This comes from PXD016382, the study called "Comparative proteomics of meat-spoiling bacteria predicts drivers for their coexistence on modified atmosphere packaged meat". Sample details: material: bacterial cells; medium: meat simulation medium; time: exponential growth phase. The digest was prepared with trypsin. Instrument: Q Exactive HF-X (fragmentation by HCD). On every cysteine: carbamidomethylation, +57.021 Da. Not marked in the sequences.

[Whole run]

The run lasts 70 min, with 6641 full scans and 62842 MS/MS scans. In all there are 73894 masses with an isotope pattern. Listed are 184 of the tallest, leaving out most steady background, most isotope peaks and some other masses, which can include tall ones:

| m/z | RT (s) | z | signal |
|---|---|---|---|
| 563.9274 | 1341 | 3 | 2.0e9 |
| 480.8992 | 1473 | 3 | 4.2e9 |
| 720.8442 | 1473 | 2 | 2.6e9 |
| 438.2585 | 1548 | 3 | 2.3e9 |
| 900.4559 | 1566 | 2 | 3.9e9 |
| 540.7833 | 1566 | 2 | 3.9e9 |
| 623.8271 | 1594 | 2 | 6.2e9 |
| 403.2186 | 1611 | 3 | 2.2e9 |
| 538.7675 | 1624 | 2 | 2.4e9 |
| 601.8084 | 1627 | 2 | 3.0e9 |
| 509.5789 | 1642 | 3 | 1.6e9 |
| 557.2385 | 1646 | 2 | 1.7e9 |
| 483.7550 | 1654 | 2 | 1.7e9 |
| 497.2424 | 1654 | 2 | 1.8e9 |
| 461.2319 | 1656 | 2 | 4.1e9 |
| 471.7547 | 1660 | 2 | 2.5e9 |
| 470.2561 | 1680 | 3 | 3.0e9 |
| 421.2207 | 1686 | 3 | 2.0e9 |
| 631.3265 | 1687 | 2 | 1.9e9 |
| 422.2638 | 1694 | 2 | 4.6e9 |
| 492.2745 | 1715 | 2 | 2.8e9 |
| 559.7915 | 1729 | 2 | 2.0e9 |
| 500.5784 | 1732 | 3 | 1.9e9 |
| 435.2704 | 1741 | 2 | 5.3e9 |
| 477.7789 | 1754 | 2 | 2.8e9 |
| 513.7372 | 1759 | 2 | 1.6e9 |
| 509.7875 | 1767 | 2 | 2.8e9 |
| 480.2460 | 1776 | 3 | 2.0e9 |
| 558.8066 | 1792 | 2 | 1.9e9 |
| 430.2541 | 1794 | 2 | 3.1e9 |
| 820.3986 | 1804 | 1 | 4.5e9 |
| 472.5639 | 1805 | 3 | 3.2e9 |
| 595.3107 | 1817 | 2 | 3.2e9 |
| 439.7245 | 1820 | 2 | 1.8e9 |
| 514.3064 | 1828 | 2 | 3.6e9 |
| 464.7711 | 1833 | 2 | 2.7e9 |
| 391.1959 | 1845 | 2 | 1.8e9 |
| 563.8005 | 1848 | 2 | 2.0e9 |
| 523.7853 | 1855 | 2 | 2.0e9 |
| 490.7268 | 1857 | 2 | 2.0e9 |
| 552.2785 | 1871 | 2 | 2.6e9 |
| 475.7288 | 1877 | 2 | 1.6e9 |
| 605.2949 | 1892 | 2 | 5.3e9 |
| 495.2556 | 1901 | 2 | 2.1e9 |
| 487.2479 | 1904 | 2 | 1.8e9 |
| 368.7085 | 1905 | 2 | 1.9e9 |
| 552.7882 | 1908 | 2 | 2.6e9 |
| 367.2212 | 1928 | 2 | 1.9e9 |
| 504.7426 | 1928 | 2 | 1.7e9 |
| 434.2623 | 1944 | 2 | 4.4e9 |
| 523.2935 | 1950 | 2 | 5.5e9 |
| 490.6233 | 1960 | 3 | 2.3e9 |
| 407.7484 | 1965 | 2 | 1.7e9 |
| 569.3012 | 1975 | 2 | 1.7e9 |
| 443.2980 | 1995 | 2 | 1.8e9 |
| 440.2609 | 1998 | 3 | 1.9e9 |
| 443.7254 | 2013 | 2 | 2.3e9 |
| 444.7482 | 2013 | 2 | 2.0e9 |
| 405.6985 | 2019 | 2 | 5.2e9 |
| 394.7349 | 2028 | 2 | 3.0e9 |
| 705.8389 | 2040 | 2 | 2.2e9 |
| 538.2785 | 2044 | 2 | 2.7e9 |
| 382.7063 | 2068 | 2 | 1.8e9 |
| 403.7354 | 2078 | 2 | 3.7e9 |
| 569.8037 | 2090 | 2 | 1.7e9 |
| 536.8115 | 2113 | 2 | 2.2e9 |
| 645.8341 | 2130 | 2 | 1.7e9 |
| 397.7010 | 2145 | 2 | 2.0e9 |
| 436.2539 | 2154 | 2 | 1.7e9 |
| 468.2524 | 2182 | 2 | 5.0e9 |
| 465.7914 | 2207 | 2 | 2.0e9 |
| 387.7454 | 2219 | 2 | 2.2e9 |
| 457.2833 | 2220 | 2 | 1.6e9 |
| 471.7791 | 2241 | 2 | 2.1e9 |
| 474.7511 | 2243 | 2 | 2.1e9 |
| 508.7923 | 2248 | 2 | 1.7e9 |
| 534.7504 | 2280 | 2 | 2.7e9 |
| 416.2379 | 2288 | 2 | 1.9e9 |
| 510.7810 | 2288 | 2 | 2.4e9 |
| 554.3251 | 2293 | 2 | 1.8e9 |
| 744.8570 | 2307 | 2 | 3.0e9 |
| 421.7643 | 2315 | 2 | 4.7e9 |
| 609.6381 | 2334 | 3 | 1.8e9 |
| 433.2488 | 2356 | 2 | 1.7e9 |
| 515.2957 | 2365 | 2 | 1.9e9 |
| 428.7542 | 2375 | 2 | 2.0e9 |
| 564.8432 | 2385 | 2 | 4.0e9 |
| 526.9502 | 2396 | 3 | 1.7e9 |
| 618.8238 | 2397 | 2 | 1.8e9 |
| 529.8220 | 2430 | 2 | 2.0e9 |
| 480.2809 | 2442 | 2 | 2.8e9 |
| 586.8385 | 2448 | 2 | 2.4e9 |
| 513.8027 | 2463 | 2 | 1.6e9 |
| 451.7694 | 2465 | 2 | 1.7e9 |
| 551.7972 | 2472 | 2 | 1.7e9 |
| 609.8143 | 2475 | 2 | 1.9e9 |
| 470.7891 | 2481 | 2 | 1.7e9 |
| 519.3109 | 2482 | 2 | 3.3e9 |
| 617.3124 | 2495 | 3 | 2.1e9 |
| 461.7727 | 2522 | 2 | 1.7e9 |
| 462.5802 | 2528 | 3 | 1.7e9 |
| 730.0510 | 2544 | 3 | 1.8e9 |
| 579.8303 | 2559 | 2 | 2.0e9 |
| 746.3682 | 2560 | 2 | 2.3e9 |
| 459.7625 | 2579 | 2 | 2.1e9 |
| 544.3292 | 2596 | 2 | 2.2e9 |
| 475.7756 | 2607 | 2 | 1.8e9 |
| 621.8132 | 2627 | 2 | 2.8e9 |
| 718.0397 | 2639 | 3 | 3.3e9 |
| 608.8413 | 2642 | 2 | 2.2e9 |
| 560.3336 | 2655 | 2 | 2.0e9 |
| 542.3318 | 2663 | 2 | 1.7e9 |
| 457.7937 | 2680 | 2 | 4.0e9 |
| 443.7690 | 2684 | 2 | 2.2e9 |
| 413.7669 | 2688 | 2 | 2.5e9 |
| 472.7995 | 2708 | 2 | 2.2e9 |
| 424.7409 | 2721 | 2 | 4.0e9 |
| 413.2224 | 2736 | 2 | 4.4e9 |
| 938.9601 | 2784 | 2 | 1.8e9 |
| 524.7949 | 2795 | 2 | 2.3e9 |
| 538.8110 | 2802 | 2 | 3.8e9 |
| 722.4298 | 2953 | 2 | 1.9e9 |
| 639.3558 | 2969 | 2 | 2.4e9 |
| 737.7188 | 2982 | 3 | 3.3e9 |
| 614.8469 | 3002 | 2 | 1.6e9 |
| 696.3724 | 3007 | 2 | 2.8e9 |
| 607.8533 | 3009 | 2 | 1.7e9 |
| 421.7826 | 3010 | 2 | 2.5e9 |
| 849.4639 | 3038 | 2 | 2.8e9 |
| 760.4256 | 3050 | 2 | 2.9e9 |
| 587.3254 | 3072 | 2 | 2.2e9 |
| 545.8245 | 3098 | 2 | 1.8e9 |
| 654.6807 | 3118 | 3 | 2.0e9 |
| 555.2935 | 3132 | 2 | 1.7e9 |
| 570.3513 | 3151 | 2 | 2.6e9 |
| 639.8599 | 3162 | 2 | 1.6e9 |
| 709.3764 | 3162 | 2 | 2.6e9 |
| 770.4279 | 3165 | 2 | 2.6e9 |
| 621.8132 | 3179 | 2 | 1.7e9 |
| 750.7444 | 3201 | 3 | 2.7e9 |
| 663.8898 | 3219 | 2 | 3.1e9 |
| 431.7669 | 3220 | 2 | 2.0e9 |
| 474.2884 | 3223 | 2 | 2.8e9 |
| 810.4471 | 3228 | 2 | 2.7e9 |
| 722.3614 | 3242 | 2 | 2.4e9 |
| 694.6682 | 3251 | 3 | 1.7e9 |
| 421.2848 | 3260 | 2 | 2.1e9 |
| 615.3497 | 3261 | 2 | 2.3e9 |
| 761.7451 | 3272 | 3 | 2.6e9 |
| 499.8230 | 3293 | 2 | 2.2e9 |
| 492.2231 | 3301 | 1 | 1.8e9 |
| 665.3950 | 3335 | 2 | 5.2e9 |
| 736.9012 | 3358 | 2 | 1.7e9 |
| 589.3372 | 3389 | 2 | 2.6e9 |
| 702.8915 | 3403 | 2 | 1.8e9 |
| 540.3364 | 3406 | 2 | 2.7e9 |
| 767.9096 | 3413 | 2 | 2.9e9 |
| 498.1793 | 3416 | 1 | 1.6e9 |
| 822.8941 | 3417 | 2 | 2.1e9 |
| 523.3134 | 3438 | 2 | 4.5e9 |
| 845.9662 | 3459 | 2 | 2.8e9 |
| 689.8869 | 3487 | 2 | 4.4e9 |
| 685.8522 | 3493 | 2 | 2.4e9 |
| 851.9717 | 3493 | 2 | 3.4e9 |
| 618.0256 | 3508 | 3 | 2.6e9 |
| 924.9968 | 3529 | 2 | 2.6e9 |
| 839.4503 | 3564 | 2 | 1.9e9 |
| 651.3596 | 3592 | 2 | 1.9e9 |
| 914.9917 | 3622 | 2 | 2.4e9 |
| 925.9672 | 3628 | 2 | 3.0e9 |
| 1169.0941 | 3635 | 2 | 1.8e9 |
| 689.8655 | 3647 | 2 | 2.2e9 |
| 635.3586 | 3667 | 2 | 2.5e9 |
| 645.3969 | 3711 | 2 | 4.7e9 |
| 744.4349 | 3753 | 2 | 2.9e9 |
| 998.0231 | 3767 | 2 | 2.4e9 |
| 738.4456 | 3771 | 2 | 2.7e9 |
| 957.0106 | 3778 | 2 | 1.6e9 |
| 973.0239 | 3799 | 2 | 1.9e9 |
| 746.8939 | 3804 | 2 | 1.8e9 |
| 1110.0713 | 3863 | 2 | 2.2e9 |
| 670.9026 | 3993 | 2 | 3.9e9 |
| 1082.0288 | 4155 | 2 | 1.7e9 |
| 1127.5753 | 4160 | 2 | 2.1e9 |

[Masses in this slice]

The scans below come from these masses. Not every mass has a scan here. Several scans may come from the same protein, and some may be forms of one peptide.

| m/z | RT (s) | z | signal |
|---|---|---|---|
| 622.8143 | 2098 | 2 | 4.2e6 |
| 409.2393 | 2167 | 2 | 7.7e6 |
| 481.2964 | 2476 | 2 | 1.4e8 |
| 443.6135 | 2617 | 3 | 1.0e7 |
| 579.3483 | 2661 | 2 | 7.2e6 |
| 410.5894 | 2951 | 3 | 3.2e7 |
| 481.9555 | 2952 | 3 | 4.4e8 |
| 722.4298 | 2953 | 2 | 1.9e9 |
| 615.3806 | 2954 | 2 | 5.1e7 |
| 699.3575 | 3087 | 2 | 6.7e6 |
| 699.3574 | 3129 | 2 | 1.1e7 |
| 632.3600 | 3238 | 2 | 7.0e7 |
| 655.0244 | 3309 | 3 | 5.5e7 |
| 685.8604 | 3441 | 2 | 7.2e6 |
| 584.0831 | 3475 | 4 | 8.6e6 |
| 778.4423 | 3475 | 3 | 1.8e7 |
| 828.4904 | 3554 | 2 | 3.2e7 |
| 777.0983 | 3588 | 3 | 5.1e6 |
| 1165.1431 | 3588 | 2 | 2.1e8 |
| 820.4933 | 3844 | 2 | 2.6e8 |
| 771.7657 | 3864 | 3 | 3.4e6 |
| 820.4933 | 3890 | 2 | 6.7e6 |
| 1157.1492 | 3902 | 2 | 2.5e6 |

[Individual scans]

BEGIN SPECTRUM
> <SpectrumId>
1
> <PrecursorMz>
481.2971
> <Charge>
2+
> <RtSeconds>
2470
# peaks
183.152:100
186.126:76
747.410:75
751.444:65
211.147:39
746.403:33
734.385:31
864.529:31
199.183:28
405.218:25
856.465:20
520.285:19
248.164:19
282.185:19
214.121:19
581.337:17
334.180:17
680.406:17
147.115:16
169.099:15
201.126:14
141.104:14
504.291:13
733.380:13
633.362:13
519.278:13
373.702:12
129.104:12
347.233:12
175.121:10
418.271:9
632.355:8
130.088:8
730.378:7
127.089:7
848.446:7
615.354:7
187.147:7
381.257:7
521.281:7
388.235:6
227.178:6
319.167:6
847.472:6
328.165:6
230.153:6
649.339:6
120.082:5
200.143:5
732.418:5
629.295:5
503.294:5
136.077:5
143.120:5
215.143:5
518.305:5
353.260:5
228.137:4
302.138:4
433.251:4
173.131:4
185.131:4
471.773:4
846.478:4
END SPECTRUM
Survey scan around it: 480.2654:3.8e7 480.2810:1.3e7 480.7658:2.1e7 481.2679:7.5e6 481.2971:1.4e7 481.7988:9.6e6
Fragment matches: 147.115 = y1, 248.164 = y2, 347.233 = y3, 418.271 = y4, 581.337 = y5, 680.406 = y6, 751.444 = y7, 864.529 = y8, 211.147 = b2, 282.185 = b3, 381.257 = b4, 615.354 = b6, 129.104 = y1-H2O, 130.088 = y1-NH3, 230.153 = y2-H2O, 201.126 = y4-NH3²⁺, 183.152 = a2, 353.260 = a4, 334.180 = int(AVY), 405.218 = int(AVYA), 433.251 = int(VYAV), 136.077 = imm. Y
Possible identities: {"PLAVYAVTK": "99%"}

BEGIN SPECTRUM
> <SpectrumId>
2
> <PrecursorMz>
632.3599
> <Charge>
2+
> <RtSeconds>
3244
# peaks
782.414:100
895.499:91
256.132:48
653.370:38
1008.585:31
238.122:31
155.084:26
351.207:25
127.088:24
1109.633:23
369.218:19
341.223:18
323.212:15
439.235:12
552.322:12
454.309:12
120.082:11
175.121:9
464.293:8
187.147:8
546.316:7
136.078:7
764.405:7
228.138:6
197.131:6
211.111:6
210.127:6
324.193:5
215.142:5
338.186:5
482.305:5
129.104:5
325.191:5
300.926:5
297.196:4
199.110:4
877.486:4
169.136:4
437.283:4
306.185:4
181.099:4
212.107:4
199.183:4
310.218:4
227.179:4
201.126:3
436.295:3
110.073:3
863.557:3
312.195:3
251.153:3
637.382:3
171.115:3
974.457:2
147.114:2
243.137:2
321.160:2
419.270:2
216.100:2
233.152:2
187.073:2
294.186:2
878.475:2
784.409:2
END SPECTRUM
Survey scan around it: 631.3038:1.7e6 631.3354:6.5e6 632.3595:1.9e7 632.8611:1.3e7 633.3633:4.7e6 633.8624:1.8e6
Fragment matches: 175.121 = y1, 338.186 = y2, 439.235 = y3, 552.322 = y4, 653.370 = y5, 782.414 = y6, 895.499 = y7, 1008.585 = y8, 1109.633 = y9, 155.084 = b2, 256.132 = b3, 369.218 = b4, 482.305 = b5, 321.160 = y2-NH3, 764.405 = y6-H2O, 877.486 = y7-H2O, 878.475 = y7-NH3, 546.316 = y9-H2O²⁺, 238.122 = b3-H2O, 351.207 = b4-H2O, 464.293 = b5-H2O, 127.088 = a2, 228.138 = a3, 341.223 = a4, 454.309 = a5, 171.115 = int(PT-CO), 181.099 = int(PT-H2O), 187.147 = int(TL-CO), 197.131 = int(TL-H2O), 199.110 = int(PT), 199.183 = int(LI-CO), 215.142 = int(TL), 227.179 = int(LI), 243.137 = int(IE), 294.186 = int(PTL-H2O), 312.195 = int(PTL), 136.078 = imm. Y
Possible identities: {"GPTLIETLTYR": "99%"}

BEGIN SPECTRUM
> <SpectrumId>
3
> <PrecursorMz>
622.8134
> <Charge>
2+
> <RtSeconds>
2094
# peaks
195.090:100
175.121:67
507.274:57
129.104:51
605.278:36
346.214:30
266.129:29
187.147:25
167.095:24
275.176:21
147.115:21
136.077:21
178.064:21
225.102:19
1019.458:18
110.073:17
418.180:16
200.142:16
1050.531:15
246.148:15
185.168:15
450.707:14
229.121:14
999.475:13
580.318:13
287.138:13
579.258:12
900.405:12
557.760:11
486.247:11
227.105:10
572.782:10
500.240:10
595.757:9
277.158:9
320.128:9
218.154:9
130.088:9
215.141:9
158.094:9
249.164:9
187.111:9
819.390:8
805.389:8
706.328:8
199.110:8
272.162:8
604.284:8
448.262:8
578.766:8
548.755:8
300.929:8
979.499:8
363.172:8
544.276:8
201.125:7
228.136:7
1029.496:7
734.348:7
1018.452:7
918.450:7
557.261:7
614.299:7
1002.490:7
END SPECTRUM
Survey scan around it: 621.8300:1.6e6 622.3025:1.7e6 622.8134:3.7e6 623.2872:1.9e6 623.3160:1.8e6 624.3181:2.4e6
Fragment matches: 246.148 = y2, 979.499 = y9, 1050.531 = y10, 195.090 = b2, 266.129 = b3, 900.405 = b9, 450.707 = b9²⁺, 999.475 = b10, 500.240 = b10²⁺, 557.261 = b11²⁺, 228.136 = y2-H2O, 229.121 = y2-NH3, 605.278 = b7-NH3, 548.755 = b11-NH3²⁺, 167.095 = a2, 614.299 = precursor-NH3²⁺, 110.073 = imm. H, 136.077 = imm. Y
Possible identities: {"GHAGGNKYDVNL": "75%"}

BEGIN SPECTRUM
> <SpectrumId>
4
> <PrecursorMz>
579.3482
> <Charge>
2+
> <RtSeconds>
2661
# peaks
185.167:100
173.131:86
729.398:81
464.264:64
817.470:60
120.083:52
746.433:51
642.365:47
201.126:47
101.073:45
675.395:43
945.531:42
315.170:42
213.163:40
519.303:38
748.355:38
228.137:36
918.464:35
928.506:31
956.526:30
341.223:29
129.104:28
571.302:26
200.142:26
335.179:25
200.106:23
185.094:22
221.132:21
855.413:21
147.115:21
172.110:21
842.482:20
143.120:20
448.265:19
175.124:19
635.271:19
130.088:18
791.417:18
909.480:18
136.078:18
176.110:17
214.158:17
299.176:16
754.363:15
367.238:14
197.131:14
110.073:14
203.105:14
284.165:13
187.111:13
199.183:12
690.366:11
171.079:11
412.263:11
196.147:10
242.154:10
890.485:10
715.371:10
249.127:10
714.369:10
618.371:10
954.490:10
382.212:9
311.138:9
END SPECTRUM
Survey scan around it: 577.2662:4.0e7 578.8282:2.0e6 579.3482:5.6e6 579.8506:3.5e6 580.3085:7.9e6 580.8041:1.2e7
Fragment matches: 147.115 = y1, 335.179 = y3, 448.265 = y4, 519.303 = y5, 618.371 = y6, 675.395 = y7, 746.433 = y8, 817.470 = y9, 945.531 = y10, 213.163 = b2, 341.223 = b3, 412.263 = b4, 129.104 = y1-H2O, 130.088 = y1-NH3, 928.506 = y10-NH3, 185.167 = a2, 200.106 = int(AAG), 228.137 = int(AGV), 242.154 = int(ALG), 299.176 = int(VQA), 101.073 = imm. Q
Possible identities: {"IVQAAGVALGMK": "99%"}

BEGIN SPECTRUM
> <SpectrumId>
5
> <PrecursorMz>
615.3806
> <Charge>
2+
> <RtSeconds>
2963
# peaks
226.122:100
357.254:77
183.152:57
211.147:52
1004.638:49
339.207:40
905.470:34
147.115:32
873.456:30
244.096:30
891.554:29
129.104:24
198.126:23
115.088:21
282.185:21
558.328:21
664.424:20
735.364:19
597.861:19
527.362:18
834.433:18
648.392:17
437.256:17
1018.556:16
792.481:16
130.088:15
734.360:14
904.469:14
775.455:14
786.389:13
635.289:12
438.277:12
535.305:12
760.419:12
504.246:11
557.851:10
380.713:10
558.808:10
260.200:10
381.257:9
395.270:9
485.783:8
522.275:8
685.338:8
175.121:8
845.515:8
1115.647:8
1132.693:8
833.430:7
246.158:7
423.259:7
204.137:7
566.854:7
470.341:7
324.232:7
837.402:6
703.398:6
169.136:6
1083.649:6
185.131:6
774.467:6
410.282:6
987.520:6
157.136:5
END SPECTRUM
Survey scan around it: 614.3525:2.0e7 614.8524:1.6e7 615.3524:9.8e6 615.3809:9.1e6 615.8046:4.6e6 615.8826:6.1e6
Fragment matches: 147.115 = y1, 260.200 = y2, 357.254 = y3, 470.341 = y4, 527.362 = y5, 664.424 = y6, 792.481 = y7, 891.554 = y8, 1004.638 = y9, 1132.693 = y10, 566.854 = y10²⁺, 226.122 = b2, 339.207 = b3, 438.277 = b4, 703.398 = b6, 760.419 = b7, 380.713 = b7²⁺, 437.256 = b8²⁺, 485.783 = b9²⁺, 1083.649 = b10, 129.104 = y1-H2O, 130.088 = y1-NH3, 775.455 = y7-NH3, 198.126 = a2, 410.282 = a4, 183.152 = int(LP-CO), 211.147 = int(LP), 324.232 = int(LPL), 381.257 = int(GLPL)
Possible identities: {"PQLVQHGLPLK": "99%"}

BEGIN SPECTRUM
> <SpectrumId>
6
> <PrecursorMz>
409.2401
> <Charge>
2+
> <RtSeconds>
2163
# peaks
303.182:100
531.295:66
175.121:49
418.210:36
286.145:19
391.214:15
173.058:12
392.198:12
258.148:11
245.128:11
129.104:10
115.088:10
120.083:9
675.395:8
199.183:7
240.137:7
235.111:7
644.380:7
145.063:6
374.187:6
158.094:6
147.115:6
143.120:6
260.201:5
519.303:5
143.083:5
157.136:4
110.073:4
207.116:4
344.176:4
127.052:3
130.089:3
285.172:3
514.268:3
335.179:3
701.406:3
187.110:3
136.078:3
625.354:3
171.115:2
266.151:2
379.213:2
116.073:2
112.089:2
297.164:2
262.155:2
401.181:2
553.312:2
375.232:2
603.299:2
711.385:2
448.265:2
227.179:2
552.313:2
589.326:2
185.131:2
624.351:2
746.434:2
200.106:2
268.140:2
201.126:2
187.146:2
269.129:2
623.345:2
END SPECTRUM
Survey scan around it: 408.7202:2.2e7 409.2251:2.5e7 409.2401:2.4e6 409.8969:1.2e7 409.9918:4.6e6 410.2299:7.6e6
Compared with scan 4, the neutral mass is about 340.22 Da lighter. Shared peaks include scan 4's y1, y3, y4, y5, y7 and y8.
Fragment matches: 147.115 = y1, 335.179 = y3, 448.265 = y4, 519.303 = y5, 675.395 = y7, 746.434 = y8, 143.083 = b2, 200.106 = b3, 129.104 = y1-H2O, 130.089 = y1-NH3, 115.088 = a2
Possible identities: {"AAGVALGMK": "90%"}

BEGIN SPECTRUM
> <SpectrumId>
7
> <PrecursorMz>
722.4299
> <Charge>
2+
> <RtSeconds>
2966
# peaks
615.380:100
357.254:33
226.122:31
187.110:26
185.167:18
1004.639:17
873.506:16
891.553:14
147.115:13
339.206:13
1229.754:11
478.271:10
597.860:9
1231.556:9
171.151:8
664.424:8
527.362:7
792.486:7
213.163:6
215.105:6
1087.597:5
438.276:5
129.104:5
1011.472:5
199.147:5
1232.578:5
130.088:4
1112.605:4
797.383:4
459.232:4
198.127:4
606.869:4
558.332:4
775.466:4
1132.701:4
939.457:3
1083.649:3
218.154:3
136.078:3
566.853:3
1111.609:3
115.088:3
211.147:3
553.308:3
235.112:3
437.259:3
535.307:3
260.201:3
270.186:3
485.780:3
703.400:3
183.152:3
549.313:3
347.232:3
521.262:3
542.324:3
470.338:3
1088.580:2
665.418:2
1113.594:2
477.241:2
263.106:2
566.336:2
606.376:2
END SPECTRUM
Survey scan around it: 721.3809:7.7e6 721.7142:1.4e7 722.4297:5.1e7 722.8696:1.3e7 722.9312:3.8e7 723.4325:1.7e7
Relative to scan 5, the neutral mass is about 214.10 Da heavier. The two peak together, so the shorter may have broken off the longer in the ion source. Shared peaks include that scan's y4, y5, y6, y7, y8, y9, y10 and y10²⁺. Shifted by that mass: that scan's b3 to 553.308 (b5 here).
Fragment matches: 147.115 = y1, 260.201 = y2, 357.254 = y3, 470.338 = y4, 527.362 = y5, 664.424 = y6, 792.486 = y7, 891.553 = y8, 1004.639 = y9, 1132.701 = y10, 566.853 = y10²⁺, 1229.754 = y11, 615.380 = y11²⁺, 215.105 = b2, 553.308 = b5, 1087.597 = b10, 129.104 = y1-H2O, 130.088 = y1-NH3, 606.869 = y11-NH3²⁺, 187.110 = a2, 183.152 = int(LP-CO), 185.167 = int(LV-CO), 198.127 = int(PQ-CO), 211.147 = int(LP), 213.163 = int(LV), 226.122 = int(PQ), 339.206 = int(PQL), 438.276 = int(VPQL), 566.336 = int(PQLVQ), 703.400 = int(PQLVQH)
Possible identities: {"DVPQLVQHGLPLK": "99%"}

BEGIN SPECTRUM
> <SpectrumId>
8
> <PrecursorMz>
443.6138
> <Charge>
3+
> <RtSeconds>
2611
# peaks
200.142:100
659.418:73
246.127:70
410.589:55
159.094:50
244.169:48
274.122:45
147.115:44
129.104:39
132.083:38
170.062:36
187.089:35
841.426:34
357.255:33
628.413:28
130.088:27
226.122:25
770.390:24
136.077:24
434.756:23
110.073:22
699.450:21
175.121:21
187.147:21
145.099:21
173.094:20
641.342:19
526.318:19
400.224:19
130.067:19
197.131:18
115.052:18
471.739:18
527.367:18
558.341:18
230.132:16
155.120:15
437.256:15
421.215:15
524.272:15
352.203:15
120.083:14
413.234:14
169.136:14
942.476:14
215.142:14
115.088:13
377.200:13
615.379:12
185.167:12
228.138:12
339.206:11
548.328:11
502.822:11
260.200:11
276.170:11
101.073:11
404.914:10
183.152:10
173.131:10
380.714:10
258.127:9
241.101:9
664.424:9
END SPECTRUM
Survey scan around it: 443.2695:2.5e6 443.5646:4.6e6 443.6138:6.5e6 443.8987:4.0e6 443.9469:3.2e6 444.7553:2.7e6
Relative to scan 5, the neutral mass is about 99.07 Da heavier. Shared peaks include scan 5's y1, y2, y3, y5 and y6.
Fragment matches: 147.115 = y1, 260.200 = y2, 357.255 = y3, 527.367 = y5, 664.424 = y6, 502.822 = y9²⁺, 615.379 = y11²⁺, 410.589 = y11³⁺, 197.131 = b2, 129.104 = y1-H2O, 130.088 = y1-NH3, 558.341 = y10-NH3²⁺, 526.318 = b10-H2O²⁺, 169.136 = a2, 101.073 = imm. Q, 110.073 = imm. H
Possible identities: {"VPQLVQHGLPLK": "90%"}

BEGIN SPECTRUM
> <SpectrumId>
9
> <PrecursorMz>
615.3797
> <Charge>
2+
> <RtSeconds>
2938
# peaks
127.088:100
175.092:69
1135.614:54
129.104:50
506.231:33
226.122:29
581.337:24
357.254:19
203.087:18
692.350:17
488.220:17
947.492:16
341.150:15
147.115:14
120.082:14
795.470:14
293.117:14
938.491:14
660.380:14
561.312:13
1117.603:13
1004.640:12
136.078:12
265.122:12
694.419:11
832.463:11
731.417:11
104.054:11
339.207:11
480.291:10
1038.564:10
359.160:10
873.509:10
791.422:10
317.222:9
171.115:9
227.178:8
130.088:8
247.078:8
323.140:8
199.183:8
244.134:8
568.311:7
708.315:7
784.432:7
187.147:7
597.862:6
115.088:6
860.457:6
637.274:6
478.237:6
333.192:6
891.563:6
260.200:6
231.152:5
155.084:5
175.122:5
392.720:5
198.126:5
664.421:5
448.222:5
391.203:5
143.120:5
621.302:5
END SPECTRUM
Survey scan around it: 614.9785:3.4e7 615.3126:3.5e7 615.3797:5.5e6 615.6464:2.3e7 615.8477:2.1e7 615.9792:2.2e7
The same precursor as scan 5 and at about the same time. The peaks in common include that scan's b2, b3, y1, y2, y3, y6 and y9.
Fragment matches: 147.115 = y1, 260.200 = y2, 357.254 = y3, 664.421 = y6, 1004.640 = y9, 226.122 = b2, 339.207 = b3, 873.509 = b8, 129.104 = y1-H2O, 130.088 = y1-NH3, 198.126 = a2
Possible identities: {"PQLVQHGLPLK": "90%"}

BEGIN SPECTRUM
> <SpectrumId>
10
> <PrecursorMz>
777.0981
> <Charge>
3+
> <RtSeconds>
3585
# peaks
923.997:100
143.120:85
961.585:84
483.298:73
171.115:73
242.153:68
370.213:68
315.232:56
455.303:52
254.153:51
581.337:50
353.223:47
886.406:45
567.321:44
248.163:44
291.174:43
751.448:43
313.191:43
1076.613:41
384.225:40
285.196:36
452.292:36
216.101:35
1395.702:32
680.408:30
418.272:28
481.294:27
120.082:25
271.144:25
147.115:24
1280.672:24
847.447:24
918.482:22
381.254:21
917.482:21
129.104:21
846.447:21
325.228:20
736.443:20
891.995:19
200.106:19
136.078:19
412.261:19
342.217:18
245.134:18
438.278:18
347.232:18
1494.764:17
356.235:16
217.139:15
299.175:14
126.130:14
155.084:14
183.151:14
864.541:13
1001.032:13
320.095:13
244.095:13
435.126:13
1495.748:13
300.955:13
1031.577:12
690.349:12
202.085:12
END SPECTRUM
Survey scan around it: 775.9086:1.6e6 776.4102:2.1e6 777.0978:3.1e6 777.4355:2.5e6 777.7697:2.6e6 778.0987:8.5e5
Against scan 1, the neutral mass is about 1367.69 Da heavier. The peaks in common include scan 1's y1, y2, y3, y4, y5, y6 and y7.
Fragment matches: 147.115 = y1, 248.163 = y2, 347.232 = y3, 418.272 = y4, 581.337 = y5, 291.174 = y5²⁺, 680.408 = y6, 751.448 = y7, 961.585 = y9, 481.294 = y9²⁺, 1076.613 = y10, 1280.672 = y12, 1395.702 = y13, 1494.764 = y14, 923.997 = y18²⁺, 171.115 = b2, 242.153 = b3, 313.191 = b4, 370.213 = b5, 483.298 = b6, 736.443 = b9, 129.104 = y1-H2O, 891.995 = y18-CH4SO²⁺, 143.120 = a2, 285.196 = a4, 342.217 = a5, 455.303 = a6, 155.084 = int(PG), 200.106 = int(AAG), 254.153 = int(PGV), 299.175 = int(VAAG), 320.095 = int(DGM(ox)), 353.223 = int(PGVV), 381.254 = int(PLAV), 435.126 = int(DGM(ox)D), 452.292 = int(PGVVV), 567.321 = int(PGVVVD), 136.078 = imm. Y
Possible identities: {"AVAAGIPGVVVDGM(ox)DPLAVYAVTK": "99%"}

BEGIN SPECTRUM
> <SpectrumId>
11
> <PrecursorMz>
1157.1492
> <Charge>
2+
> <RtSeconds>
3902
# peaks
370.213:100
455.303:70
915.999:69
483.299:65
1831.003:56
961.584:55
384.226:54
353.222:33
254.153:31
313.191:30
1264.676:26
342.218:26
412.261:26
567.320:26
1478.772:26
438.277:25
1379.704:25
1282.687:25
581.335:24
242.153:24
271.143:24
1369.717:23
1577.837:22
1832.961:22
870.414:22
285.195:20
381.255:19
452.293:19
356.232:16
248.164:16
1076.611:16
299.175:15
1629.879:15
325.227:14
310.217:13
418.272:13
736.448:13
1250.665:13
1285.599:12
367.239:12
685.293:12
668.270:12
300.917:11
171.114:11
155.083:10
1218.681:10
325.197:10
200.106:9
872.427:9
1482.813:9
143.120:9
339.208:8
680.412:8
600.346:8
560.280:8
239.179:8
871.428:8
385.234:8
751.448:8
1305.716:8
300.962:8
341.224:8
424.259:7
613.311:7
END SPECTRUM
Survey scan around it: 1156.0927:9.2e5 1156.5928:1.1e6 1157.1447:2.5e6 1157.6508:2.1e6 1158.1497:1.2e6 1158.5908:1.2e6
Against scan 10, the neutral mass is about 15.99 Da lighter. Shared peaks include scan 10's b9, y2, y4, y5, y6, y7, y9 and y10. Shifted by that mass, divided by the ion's charge: scan 10's y12 to 1264.676, y13 to 1379.704, y14 to 1478.772, y18²⁺ to 915.999.
Fragment matches: 248.164 = y2, 418.272 = y4, 581.335 = y5, 680.412 = y6, 751.448 = y7, 961.584 = y9, 1076.611 = y10, 1264.676 = y12, 1379.704 = y13, 1478.772 = y14, 1577.837 = y15, 1831.003 = y18, 915.999 = y18²⁺, 171.114 = b2, 242.153 = b3, 313.191 = b4, 370.213 = b5, 483.299 = b6, 736.448 = b9, 143.120 = a2, 285.195 = a4, 342.218 = a5, 455.303 = a6, 155.083 = int(PG), 200.106 = int(AAG), 254.153 = int(PGV), 299.175 = int(VAAG), 339.208 = int(AGIP), 353.222 = int(PGVV), 367.239 = int(IPGV), 381.255 = int(PLAV), 452.293 = int(PGVVV), 567.320 = int(PGVVVD)
Possible identities: {"AVAAGIPGVVVDGMDPLAVYAVTK": "99%"}

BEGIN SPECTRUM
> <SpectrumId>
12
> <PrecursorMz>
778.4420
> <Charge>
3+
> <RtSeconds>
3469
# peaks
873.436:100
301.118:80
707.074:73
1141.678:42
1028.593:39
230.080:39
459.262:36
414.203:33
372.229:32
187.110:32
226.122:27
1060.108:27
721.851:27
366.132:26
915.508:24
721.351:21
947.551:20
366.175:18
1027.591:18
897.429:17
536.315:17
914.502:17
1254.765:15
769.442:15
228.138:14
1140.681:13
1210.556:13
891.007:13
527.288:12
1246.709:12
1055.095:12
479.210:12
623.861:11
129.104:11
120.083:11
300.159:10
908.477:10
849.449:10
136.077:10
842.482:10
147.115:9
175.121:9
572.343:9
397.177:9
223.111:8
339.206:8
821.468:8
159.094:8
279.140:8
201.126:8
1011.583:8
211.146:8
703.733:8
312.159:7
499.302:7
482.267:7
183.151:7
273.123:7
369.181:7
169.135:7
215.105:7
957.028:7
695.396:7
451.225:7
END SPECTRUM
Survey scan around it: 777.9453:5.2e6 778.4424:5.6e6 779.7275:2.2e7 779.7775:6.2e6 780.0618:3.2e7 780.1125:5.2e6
Relative to scan 7, the neutral mass is about 889.46 Da heavier. The peaks in common include that scan's b2. Shifted by that mass, divided by the ion's charge: scan 7's y3 to 1246.709 (y10 here), y10²⁺ to 1011.583 (y17²⁺ here), y11²⁺ to 1060.108 (y18²⁺ here).
Fragment matches: 175.121 = y1, 908.477 = y7, 1246.709 = y10, 623.861 = y10²⁺, 891.007 = y15²⁺, 947.551 = y16²⁺, 1011.583 = y17²⁺, 1060.108 = y18²⁺, 707.074 = y18³⁺, 215.105 = b2, 312.159 = b3, 187.110 = a2, 120.083 = imm. F, 159.094 = imm. W
Possible identities: {"DVPQLVQHGLPLKEAFLWSR": "90%"}

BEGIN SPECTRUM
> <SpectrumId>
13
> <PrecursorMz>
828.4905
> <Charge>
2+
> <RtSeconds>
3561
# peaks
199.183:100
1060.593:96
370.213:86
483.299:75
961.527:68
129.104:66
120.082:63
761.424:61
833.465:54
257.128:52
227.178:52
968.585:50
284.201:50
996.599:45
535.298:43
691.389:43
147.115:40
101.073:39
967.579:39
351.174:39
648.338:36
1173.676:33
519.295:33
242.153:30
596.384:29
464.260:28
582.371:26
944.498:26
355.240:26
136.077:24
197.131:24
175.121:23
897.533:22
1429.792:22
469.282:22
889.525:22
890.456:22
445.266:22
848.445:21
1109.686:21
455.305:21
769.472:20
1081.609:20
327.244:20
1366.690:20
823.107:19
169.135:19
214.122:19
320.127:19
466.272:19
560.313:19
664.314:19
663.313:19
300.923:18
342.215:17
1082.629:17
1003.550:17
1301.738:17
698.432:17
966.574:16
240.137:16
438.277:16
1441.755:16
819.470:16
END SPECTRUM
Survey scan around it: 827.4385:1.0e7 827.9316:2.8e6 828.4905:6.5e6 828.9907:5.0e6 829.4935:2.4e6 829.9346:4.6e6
Compared with scan 4, the neutral mass is about 498.28 Da heavier. Shared peaks include scan 4's y1. Shifted by that mass: scan 4's y3 to 833.465 (y9 here), y7 to 1173.676 (y12 here).
Fragment matches: 147.115 = y1, 351.174 = y3, 464.260 = y4, 535.298 = y5, 691.389 = y7, 833.465 = y9, 961.527 = y10, 1060.593 = y11, 1173.676 = y12, 1301.738 = y13, 1429.792 = y15, 227.178 = b2, 284.201 = b3, 355.240 = b4, 483.299 = b5, 596.384 = b6, 129.104 = y1-H2O, 698.432 = y8-CH4SO, 944.498 = y10-NH3, 996.599 = y11-CH4SO, 1109.686 = y12-CH4SO, 466.272 = b5-NH3, 199.183 = a2, 327.244 = a4, 455.305 = a5, 242.153 = int(QI), 257.128 = int(GAQ), 370.213 = int(IGAQ), 469.282 = int(QIVQ), 101.073 = imm. Q
Possible identities: {"IIGAQIVQAAGVALGM(ox)K": "99%"}

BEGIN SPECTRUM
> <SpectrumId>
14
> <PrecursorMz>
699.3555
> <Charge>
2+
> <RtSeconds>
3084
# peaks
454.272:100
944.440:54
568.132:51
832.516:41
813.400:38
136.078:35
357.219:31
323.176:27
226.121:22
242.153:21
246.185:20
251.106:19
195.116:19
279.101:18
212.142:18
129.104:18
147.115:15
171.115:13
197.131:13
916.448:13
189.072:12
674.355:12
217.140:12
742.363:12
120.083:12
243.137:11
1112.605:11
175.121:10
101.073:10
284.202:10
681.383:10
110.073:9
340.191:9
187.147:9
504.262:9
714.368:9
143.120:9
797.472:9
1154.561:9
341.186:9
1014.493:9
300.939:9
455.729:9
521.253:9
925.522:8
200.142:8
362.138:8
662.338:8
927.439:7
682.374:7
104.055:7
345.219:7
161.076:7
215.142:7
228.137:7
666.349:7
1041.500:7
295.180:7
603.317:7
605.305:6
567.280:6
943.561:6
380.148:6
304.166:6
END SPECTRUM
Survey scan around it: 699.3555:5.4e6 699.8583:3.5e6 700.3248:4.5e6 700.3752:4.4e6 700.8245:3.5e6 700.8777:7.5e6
Fragment matches: 357.219 = y3, 454.272 = y4, 279.101 = b2, 605.305 = b5, 742.363 = b6, 813.400 = b7, 944.440 = b8, 1041.500 = b9, 521.253 = b9²⁺, 242.153 = y2-H2O, 243.137 = y2-NH3, 340.191 = y3-NH3, 251.106 = a2, 714.368 = a6, 916.448 = a8, 323.176 = int(PPQ), 101.073 = imm. Q, 104.055 = imm. M, 110.073 = imm. H, 136.078 = imm. Y
Possible identities: {"YDVNLHAMPPQI": "99%"}

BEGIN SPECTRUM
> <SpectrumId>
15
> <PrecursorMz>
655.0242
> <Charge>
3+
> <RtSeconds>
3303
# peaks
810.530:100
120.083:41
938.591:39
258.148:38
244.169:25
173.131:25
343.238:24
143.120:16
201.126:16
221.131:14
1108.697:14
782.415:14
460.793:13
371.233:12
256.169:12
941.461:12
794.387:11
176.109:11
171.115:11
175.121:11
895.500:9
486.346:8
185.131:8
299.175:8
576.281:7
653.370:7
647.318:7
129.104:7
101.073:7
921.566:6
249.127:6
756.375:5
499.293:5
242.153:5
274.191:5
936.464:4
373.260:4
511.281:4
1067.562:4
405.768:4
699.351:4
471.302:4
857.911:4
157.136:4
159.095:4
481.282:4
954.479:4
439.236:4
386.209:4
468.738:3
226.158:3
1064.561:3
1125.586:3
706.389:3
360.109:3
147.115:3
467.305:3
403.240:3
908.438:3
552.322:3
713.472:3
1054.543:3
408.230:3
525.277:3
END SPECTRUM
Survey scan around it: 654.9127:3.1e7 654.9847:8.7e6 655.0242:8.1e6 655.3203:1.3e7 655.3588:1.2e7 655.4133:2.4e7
Fragment matches: 175.121 = y1, 439.236 = y3, 552.322 = y4, 653.370 = y5, 782.415 = y6, 895.500 = y7, 699.351 = b7, 756.375 = b8, 954.479 = b10, 1067.562 = b11, 936.464 = b10-H2O, 468.738 = b10-H2O²⁺, 525.277 = b11-H2O²⁺
Possible identities: {"DRAIAGDGPTLIETLTYR with an M+1 precursor": "90%"}

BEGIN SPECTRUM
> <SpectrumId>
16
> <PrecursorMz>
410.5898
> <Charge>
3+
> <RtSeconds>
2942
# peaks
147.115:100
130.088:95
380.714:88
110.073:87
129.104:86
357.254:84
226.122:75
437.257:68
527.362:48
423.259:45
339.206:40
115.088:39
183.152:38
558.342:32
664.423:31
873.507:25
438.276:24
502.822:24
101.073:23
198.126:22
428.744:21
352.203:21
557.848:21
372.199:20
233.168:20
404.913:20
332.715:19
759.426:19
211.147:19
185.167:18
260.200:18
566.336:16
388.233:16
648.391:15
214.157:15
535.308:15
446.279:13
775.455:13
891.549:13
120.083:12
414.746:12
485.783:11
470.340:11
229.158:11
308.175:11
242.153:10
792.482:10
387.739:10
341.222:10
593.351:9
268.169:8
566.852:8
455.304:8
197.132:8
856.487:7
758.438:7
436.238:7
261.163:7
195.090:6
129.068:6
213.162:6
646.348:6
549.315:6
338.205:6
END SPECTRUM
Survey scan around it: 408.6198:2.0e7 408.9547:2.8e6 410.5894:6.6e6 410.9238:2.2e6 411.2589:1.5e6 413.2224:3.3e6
The same neutral mass as scan 5, in a different charge state and at about the same time. Recurring here: that scan's y2, y3, y4, y5, y6, y7, y8 and y10²⁺.
Fragment matches: 147.115 = y1, 260.200 = y2, 357.254 = y3, 470.340 = y4, 527.362 = y5, 664.423 = y6, 332.715 = y6²⁺, 792.482 = y7, 891.549 = y8, 446.279 = y8²⁺, 502.822 = y9²⁺, 566.852 = y10²⁺, 226.122 = b2, 339.206 = b3, 438.276 = b4, 566.336 = b5, 352.203 = b6²⁺, 380.714 = b7²⁺, 873.507 = b8, 437.257 = b8²⁺, 485.783 = b9²⁺, 129.104 = y1-H2O, 130.088 = y1-NH3, 775.455 = y7-NH3, 388.233 = y7-NH3²⁺, 558.342 = y10-NH3²⁺, 549.315 = b5-NH3, 372.199 = b7-NH3²⁺, 428.744 = b8-NH3²⁺, 198.126 = a2, 404.913 = precursor-NH3³⁺, 183.152 = int(LP-CO), 185.167 = int(LV-CO), 195.090 = int(HG), 211.147 = int(LP), 213.162 = int(LV), 214.157 = int(QL-CO), 242.153 = int(QL), 268.169 = int(GLP), 308.175 = int(HGL), 341.222 = int(QLV), 436.238 = int(QHGL), 101.073 = imm. Q, 110.073 = imm. H
Possible identities: {"PQLVQHGLPLK": "99%"}

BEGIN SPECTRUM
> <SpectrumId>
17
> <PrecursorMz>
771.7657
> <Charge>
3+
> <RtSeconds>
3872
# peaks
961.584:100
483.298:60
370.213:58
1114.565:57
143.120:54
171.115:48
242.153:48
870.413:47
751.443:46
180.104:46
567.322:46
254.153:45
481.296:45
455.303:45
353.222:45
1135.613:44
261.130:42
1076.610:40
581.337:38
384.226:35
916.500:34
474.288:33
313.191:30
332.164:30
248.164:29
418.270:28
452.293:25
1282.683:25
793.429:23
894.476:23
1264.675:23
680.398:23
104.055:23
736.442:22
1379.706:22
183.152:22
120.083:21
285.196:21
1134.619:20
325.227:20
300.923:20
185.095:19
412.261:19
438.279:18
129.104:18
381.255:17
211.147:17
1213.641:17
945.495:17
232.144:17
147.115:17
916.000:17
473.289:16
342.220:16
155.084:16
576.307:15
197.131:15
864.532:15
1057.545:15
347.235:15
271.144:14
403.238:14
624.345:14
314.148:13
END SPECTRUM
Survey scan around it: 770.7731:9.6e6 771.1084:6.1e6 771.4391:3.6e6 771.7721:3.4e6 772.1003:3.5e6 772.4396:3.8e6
The same neutral mass as scan 11, at another charge and at about the same time. The peaks in common include scan 11's y4, y5, y7, y9, y10, y12, y13 and y18²⁺.
Fragment matches: 147.115 = y1, 248.164 = y2, 347.235 = y3, 418.270 = y4, 581.337 = y5, 751.443 = y7, 864.532 = y8, 961.584 = y9, 481.296 = y9²⁺, 1076.610 = y10, 1264.675 = y12, 1379.706 = y13, 916.000 = y18²⁺, 171.115 = b2, 242.153 = b3, 313.191 = b4, 370.213 = b5, 483.298 = b6, 736.442 = b9, 129.104 = y1-H2O, 143.120 = a2, 285.196 = a4, 342.220 = a5, 455.303 = a6, 155.084 = int(PG), 183.152 = int(IP-CO), 211.147 = int(IP), 254.153 = int(PGV), 353.222 = int(PGVV), 381.255 = int(PLAV), 452.293 = int(PGVVV), 567.322 = int(PGVVVD), 104.055 = imm. M, 916.500 = y18²⁺ iso1
Possible identities: {"AVAAGIPGVVVDGMDPLAVYAVTK": "99%"}

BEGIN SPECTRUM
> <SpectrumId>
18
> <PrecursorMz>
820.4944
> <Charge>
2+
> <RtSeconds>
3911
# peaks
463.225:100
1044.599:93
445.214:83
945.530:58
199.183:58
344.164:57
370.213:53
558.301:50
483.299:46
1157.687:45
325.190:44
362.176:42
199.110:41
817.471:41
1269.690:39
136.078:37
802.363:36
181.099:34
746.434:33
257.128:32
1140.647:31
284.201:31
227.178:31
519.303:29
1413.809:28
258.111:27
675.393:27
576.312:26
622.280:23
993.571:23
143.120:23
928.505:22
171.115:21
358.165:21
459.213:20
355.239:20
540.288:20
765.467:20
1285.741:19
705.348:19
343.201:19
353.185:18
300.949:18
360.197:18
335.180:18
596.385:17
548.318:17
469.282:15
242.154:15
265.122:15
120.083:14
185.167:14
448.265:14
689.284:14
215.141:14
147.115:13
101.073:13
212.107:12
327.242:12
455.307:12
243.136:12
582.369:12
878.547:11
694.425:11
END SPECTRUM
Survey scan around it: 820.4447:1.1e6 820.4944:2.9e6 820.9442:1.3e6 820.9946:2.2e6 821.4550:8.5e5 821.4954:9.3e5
Against scan 13, the neutral mass is about 15.99 Da lighter. The peaks in common include that scan's b2, b3, b4, b5, b6 and y1. Shifted by that mass: that scan's y3 to 335.180, y4 to 448.265, y5 to 519.303, y7 to 675.393, y9 to 817.471.
Fragment matches: 147.115 = y1, 335.180 = y3, 448.265 = y4, 519.303 = y5, 675.393 = y7, 746.434 = y8, 817.471 = y9, 945.530 = y10, 1044.599 = y11, 1157.687 = y12, 1285.741 = y13, 1413.809 = y15, 227.178 = b2, 284.201 = b3, 355.239 = b4, 483.299 = b5, 596.385 = b6, 928.505 = y10-NH3, 199.183 = a2, 327.242 = a4, 455.307 = a5, 242.154 = int(IGA), 257.128 = int(GAQ), 370.213 = int(IGAQ), 469.282 = int(QIVQ), 101.073 = imm. Q
Possible identities: {"IIGAQIVQAAGVALGMK": "99%"}

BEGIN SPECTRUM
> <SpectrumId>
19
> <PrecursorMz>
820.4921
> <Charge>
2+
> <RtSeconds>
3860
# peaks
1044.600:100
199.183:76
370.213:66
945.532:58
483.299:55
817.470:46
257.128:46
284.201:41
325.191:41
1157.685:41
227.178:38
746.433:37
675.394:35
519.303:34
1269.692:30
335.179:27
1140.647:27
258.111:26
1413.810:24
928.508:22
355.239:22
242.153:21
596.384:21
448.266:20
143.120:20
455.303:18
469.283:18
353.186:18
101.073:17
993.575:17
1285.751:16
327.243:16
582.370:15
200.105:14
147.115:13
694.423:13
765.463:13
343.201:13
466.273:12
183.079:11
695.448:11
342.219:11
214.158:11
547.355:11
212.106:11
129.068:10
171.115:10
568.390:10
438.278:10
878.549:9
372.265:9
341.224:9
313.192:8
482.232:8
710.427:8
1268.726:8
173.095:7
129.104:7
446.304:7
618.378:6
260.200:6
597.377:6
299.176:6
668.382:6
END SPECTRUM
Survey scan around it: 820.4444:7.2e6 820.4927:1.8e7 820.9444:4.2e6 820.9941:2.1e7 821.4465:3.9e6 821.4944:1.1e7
The same precursor as scan 18. The peaks in common include scan 18's y7, y8, y9, y10, y11, y12, y13 and y15.
Fragment matches: 147.115 = y1, 335.179 = y3, 448.266 = y4, 519.303 = y5, 618.378 = y6, 675.394 = y7, 746.433 = y8, 817.470 = y9, 945.532 = y10, 1044.600 = y11, 1157.685 = y12, 1285.751 = y13, 1413.810 = y15, 227.178 = b2, 284.201 = b3, 355.239 = b4, 483.299 = b5, 596.384 = b6, 695.448 = b7, 129.104 = y1-H2O, 928.508 = y10-NH3, 1268.726 = y13-NH3, 466.273 = b5-NH3, 199.183 = a2, 327.243 = a4, 455.303 = a5, 568.390 = a6, 129.068 = int(GA), 143.120 = int(IG-CO), 171.115 = int(IG), 200.105 = int(AQ), 214.158 = int(QI-CO), 242.153 = int(QI), 257.128 = int(GAQ), 299.176 = int(VQA), 313.192 = int(AQI), 341.224 = int(QIV), 370.213 = int(IGAQ), 469.283 = int(QIVQ), 101.073 = imm. Q
Possible identities: {"IIGAQIVQAAGVALGMK": "99%"}

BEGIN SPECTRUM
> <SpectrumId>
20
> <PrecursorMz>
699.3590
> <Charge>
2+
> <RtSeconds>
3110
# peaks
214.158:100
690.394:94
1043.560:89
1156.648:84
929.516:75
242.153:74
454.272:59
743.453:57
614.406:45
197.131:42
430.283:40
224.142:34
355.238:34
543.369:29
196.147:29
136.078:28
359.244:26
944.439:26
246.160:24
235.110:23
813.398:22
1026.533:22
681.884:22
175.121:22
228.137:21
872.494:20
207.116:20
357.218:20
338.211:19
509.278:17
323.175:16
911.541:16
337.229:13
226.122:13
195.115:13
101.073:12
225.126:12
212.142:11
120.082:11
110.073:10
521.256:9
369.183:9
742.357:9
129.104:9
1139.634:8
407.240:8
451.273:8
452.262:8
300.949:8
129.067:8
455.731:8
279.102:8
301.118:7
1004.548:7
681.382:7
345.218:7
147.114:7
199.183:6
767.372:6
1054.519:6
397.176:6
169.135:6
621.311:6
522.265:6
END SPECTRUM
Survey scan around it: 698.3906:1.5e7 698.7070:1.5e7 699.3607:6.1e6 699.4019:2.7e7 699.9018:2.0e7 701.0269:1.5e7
The same precursor as scan 14 and at about the same time. Recurring here: scan 14's b2, b6, b7, b8, b9²⁺, y3 and y4.
Fragment matches: 357.218 = y3, 454.272 = y4, 279.102 = b2, 742.357 = b6, 813.398 = b7, 944.439 = b8, 521.256 = b9²⁺, 242.153 = y2-H2O, 101.073 = imm. Q, 110.073 = imm. H, 136.078 = imm. Y
Possible identities: {"YDVNLHAMPPQI": "80%"}

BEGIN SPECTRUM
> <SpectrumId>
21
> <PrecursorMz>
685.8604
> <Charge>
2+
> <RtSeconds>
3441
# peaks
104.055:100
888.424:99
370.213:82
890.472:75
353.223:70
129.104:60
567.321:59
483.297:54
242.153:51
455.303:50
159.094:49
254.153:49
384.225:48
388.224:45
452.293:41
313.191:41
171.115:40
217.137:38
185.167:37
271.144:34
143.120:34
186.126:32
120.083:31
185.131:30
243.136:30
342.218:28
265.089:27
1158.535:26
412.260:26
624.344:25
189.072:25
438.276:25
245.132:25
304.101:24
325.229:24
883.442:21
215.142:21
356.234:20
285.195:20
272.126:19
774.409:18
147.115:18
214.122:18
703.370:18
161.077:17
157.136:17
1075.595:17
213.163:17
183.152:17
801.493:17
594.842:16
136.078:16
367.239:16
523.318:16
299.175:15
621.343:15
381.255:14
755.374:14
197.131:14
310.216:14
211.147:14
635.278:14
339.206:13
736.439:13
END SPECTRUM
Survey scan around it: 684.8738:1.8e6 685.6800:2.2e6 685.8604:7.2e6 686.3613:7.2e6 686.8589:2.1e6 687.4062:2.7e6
Against scan 17, the neutral mass is about 942.57 Da lighter. Recurring here: that scan's b2, b3, b4, b5, b6 and b9.
Fragment matches: 265.089 = y2, 635.278 = y6, 888.424 = y9, 171.115 = b2, 242.153 = b3, 313.191 = b4, 370.213 = b5, 483.297 = b6, 736.439 = b9, 304.101 = y3-H2O, 143.120 = a2, 285.195 = a4, 342.218 = a5, 455.303 = a6, 254.153 = int(PGV), 272.126 = int(VDG), 299.175 = int(VAAG), 339.206 = int(AGIP), 353.223 = int(PGVV), 367.239 = int(IPGV), 452.293 = int(PGVVV), 567.321 = int(PGVVVD), 104.055 = imm. M
Possible identities: {"AVAAGIPGVVVDGMD": "99%"}

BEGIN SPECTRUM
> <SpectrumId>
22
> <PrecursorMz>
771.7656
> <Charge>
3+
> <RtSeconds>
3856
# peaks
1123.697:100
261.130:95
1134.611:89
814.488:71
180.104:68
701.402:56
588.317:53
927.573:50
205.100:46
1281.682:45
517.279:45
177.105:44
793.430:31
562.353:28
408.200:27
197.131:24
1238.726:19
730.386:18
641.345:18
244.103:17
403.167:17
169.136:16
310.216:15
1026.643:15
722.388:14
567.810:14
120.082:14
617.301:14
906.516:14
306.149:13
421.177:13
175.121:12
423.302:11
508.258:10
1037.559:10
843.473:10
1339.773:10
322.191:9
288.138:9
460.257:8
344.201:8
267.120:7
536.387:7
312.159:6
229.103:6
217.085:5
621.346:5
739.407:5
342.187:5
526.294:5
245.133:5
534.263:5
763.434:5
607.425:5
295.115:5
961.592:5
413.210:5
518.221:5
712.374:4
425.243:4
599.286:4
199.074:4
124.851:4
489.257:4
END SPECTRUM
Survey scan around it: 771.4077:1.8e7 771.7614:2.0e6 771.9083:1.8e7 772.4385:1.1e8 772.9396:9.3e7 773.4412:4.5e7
Fragment matches: no ion series assigned
Possible identities: {"AVAAGIPGVVVDGMDPLAVYAVTK": "55%", "FTLDDGLNKAVNKVFIDLYK": "15%"}

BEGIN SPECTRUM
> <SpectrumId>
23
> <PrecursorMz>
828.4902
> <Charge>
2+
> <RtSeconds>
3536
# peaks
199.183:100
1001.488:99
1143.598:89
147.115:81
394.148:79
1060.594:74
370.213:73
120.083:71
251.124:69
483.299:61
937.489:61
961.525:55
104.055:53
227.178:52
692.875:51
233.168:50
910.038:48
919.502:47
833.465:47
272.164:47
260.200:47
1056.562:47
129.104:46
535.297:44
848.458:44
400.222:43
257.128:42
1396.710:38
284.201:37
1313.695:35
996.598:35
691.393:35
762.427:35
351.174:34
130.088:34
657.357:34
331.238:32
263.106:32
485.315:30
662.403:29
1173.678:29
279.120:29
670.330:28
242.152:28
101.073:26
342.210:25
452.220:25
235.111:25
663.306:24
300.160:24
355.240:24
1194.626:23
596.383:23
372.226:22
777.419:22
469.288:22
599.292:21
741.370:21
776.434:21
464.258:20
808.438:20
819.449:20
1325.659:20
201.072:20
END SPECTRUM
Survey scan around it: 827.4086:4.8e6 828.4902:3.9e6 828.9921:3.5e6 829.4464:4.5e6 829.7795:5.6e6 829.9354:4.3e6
The same precursor as scan 13 and at about the same time. Shared peaks include scan 13's y3, y4, y5, y7, y9, y10, y11 and y12.
Fragment matches: 147.115 = y1, 351.174 = y3, 464.258 = y4, 535.297 = y5, 691.393 = y7, 762.427 = y8, 833.465 = y9, 961.525 = y10, 1060.594 = y11, 1173.678 = y12, 227.178 = b2, 284.201 = b3, 355.240 = b4, 483.299 = b5, 596.383 = b6, 129.104 = y1-H2O, 130.088 = y1-NH3, 996.598 = y11-CH4SO, 199.183 = a2, 242.152 = int(IGA), 257.128 = int(GAQ), 370.213 = int(IGAQ), 101.073 = imm. Q, 104.055 = imm. M
Possible identities: {"IIGAQIVQAAGVALGM(ox)K": "99%"}

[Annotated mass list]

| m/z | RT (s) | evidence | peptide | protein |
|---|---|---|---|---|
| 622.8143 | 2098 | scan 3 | GHAGGNKYDVNL (uncertain) | pdhA, if the peptide is right |
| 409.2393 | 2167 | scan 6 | AAGVALGMK | pdhA |
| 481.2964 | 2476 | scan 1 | PLAVYAVTK | pdhA |
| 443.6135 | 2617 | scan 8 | VPQLVQHGLPLK | pdhA |
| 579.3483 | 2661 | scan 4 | IVQAAGVALGMK | pdhA |
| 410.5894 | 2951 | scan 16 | PQLVQHGLPLK | pdhA |
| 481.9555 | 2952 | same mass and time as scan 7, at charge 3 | DVPQLVQHGLPLK | pdhA |
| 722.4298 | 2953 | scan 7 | DVPQLVQHGLPLK | pdhA |
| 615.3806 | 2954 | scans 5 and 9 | PQLVQHGLPLK | pdhA |
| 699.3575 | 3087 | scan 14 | YDVNLHAMPPQI | pdhA |
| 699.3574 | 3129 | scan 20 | YDVNLHAMPPQI (uncertain) | pdhA, if the peptide is right |
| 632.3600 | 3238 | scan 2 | GPTLIETLTYR | pdhA |
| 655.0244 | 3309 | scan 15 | DRAIAGDGPTLIETLTYR with an M+1 precursor | pdhA |
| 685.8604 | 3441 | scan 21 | AVAAGIPGVVVDGMD | pdhA |
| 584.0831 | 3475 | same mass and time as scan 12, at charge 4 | DVPQLVQHGLPLKEAFLWSR | pdhA |
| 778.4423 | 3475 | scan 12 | DVPQLVQHGLPLKEAFLWSR | pdhA |
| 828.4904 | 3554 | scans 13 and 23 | IIGAQIVQAAGVALGM(ox)K | pdhA |
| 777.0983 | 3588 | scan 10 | AVAAGIPGVVVDGM(ox)DPLAVYAVTK | pdhA |
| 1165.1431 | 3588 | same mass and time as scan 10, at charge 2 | AVAAGIPGVVVDGM(ox)DPLAVYAVTK | pdhA |
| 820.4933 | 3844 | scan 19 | IIGAQIVQAAGVALGMK | pdhA |
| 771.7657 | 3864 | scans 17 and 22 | AVAAGIPGVVVDGMDPLAVYAVTK | pdhA |
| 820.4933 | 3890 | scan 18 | IIGAQIVQAAGVALGMK | pdhA |
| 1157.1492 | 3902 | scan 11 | AVAAGIPGVVVDGMDPLAVYAVTK | pdhA |

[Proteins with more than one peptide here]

- Scans 1, 2, 4, 5, 6, 7, 8, 9, 10, 11, 12, 13, 14, 15, 16, 17, 18, 19, 21 and 23: 13 peptides of Pyruvate dehydrogenase E1 component subunit alpha (pdhA, A0AAW9K911). These scans cover residues 106-125, 133-161, 225-248 and 252-269 of its 370 residues. Scans 3, 20 and 22 may belong here too.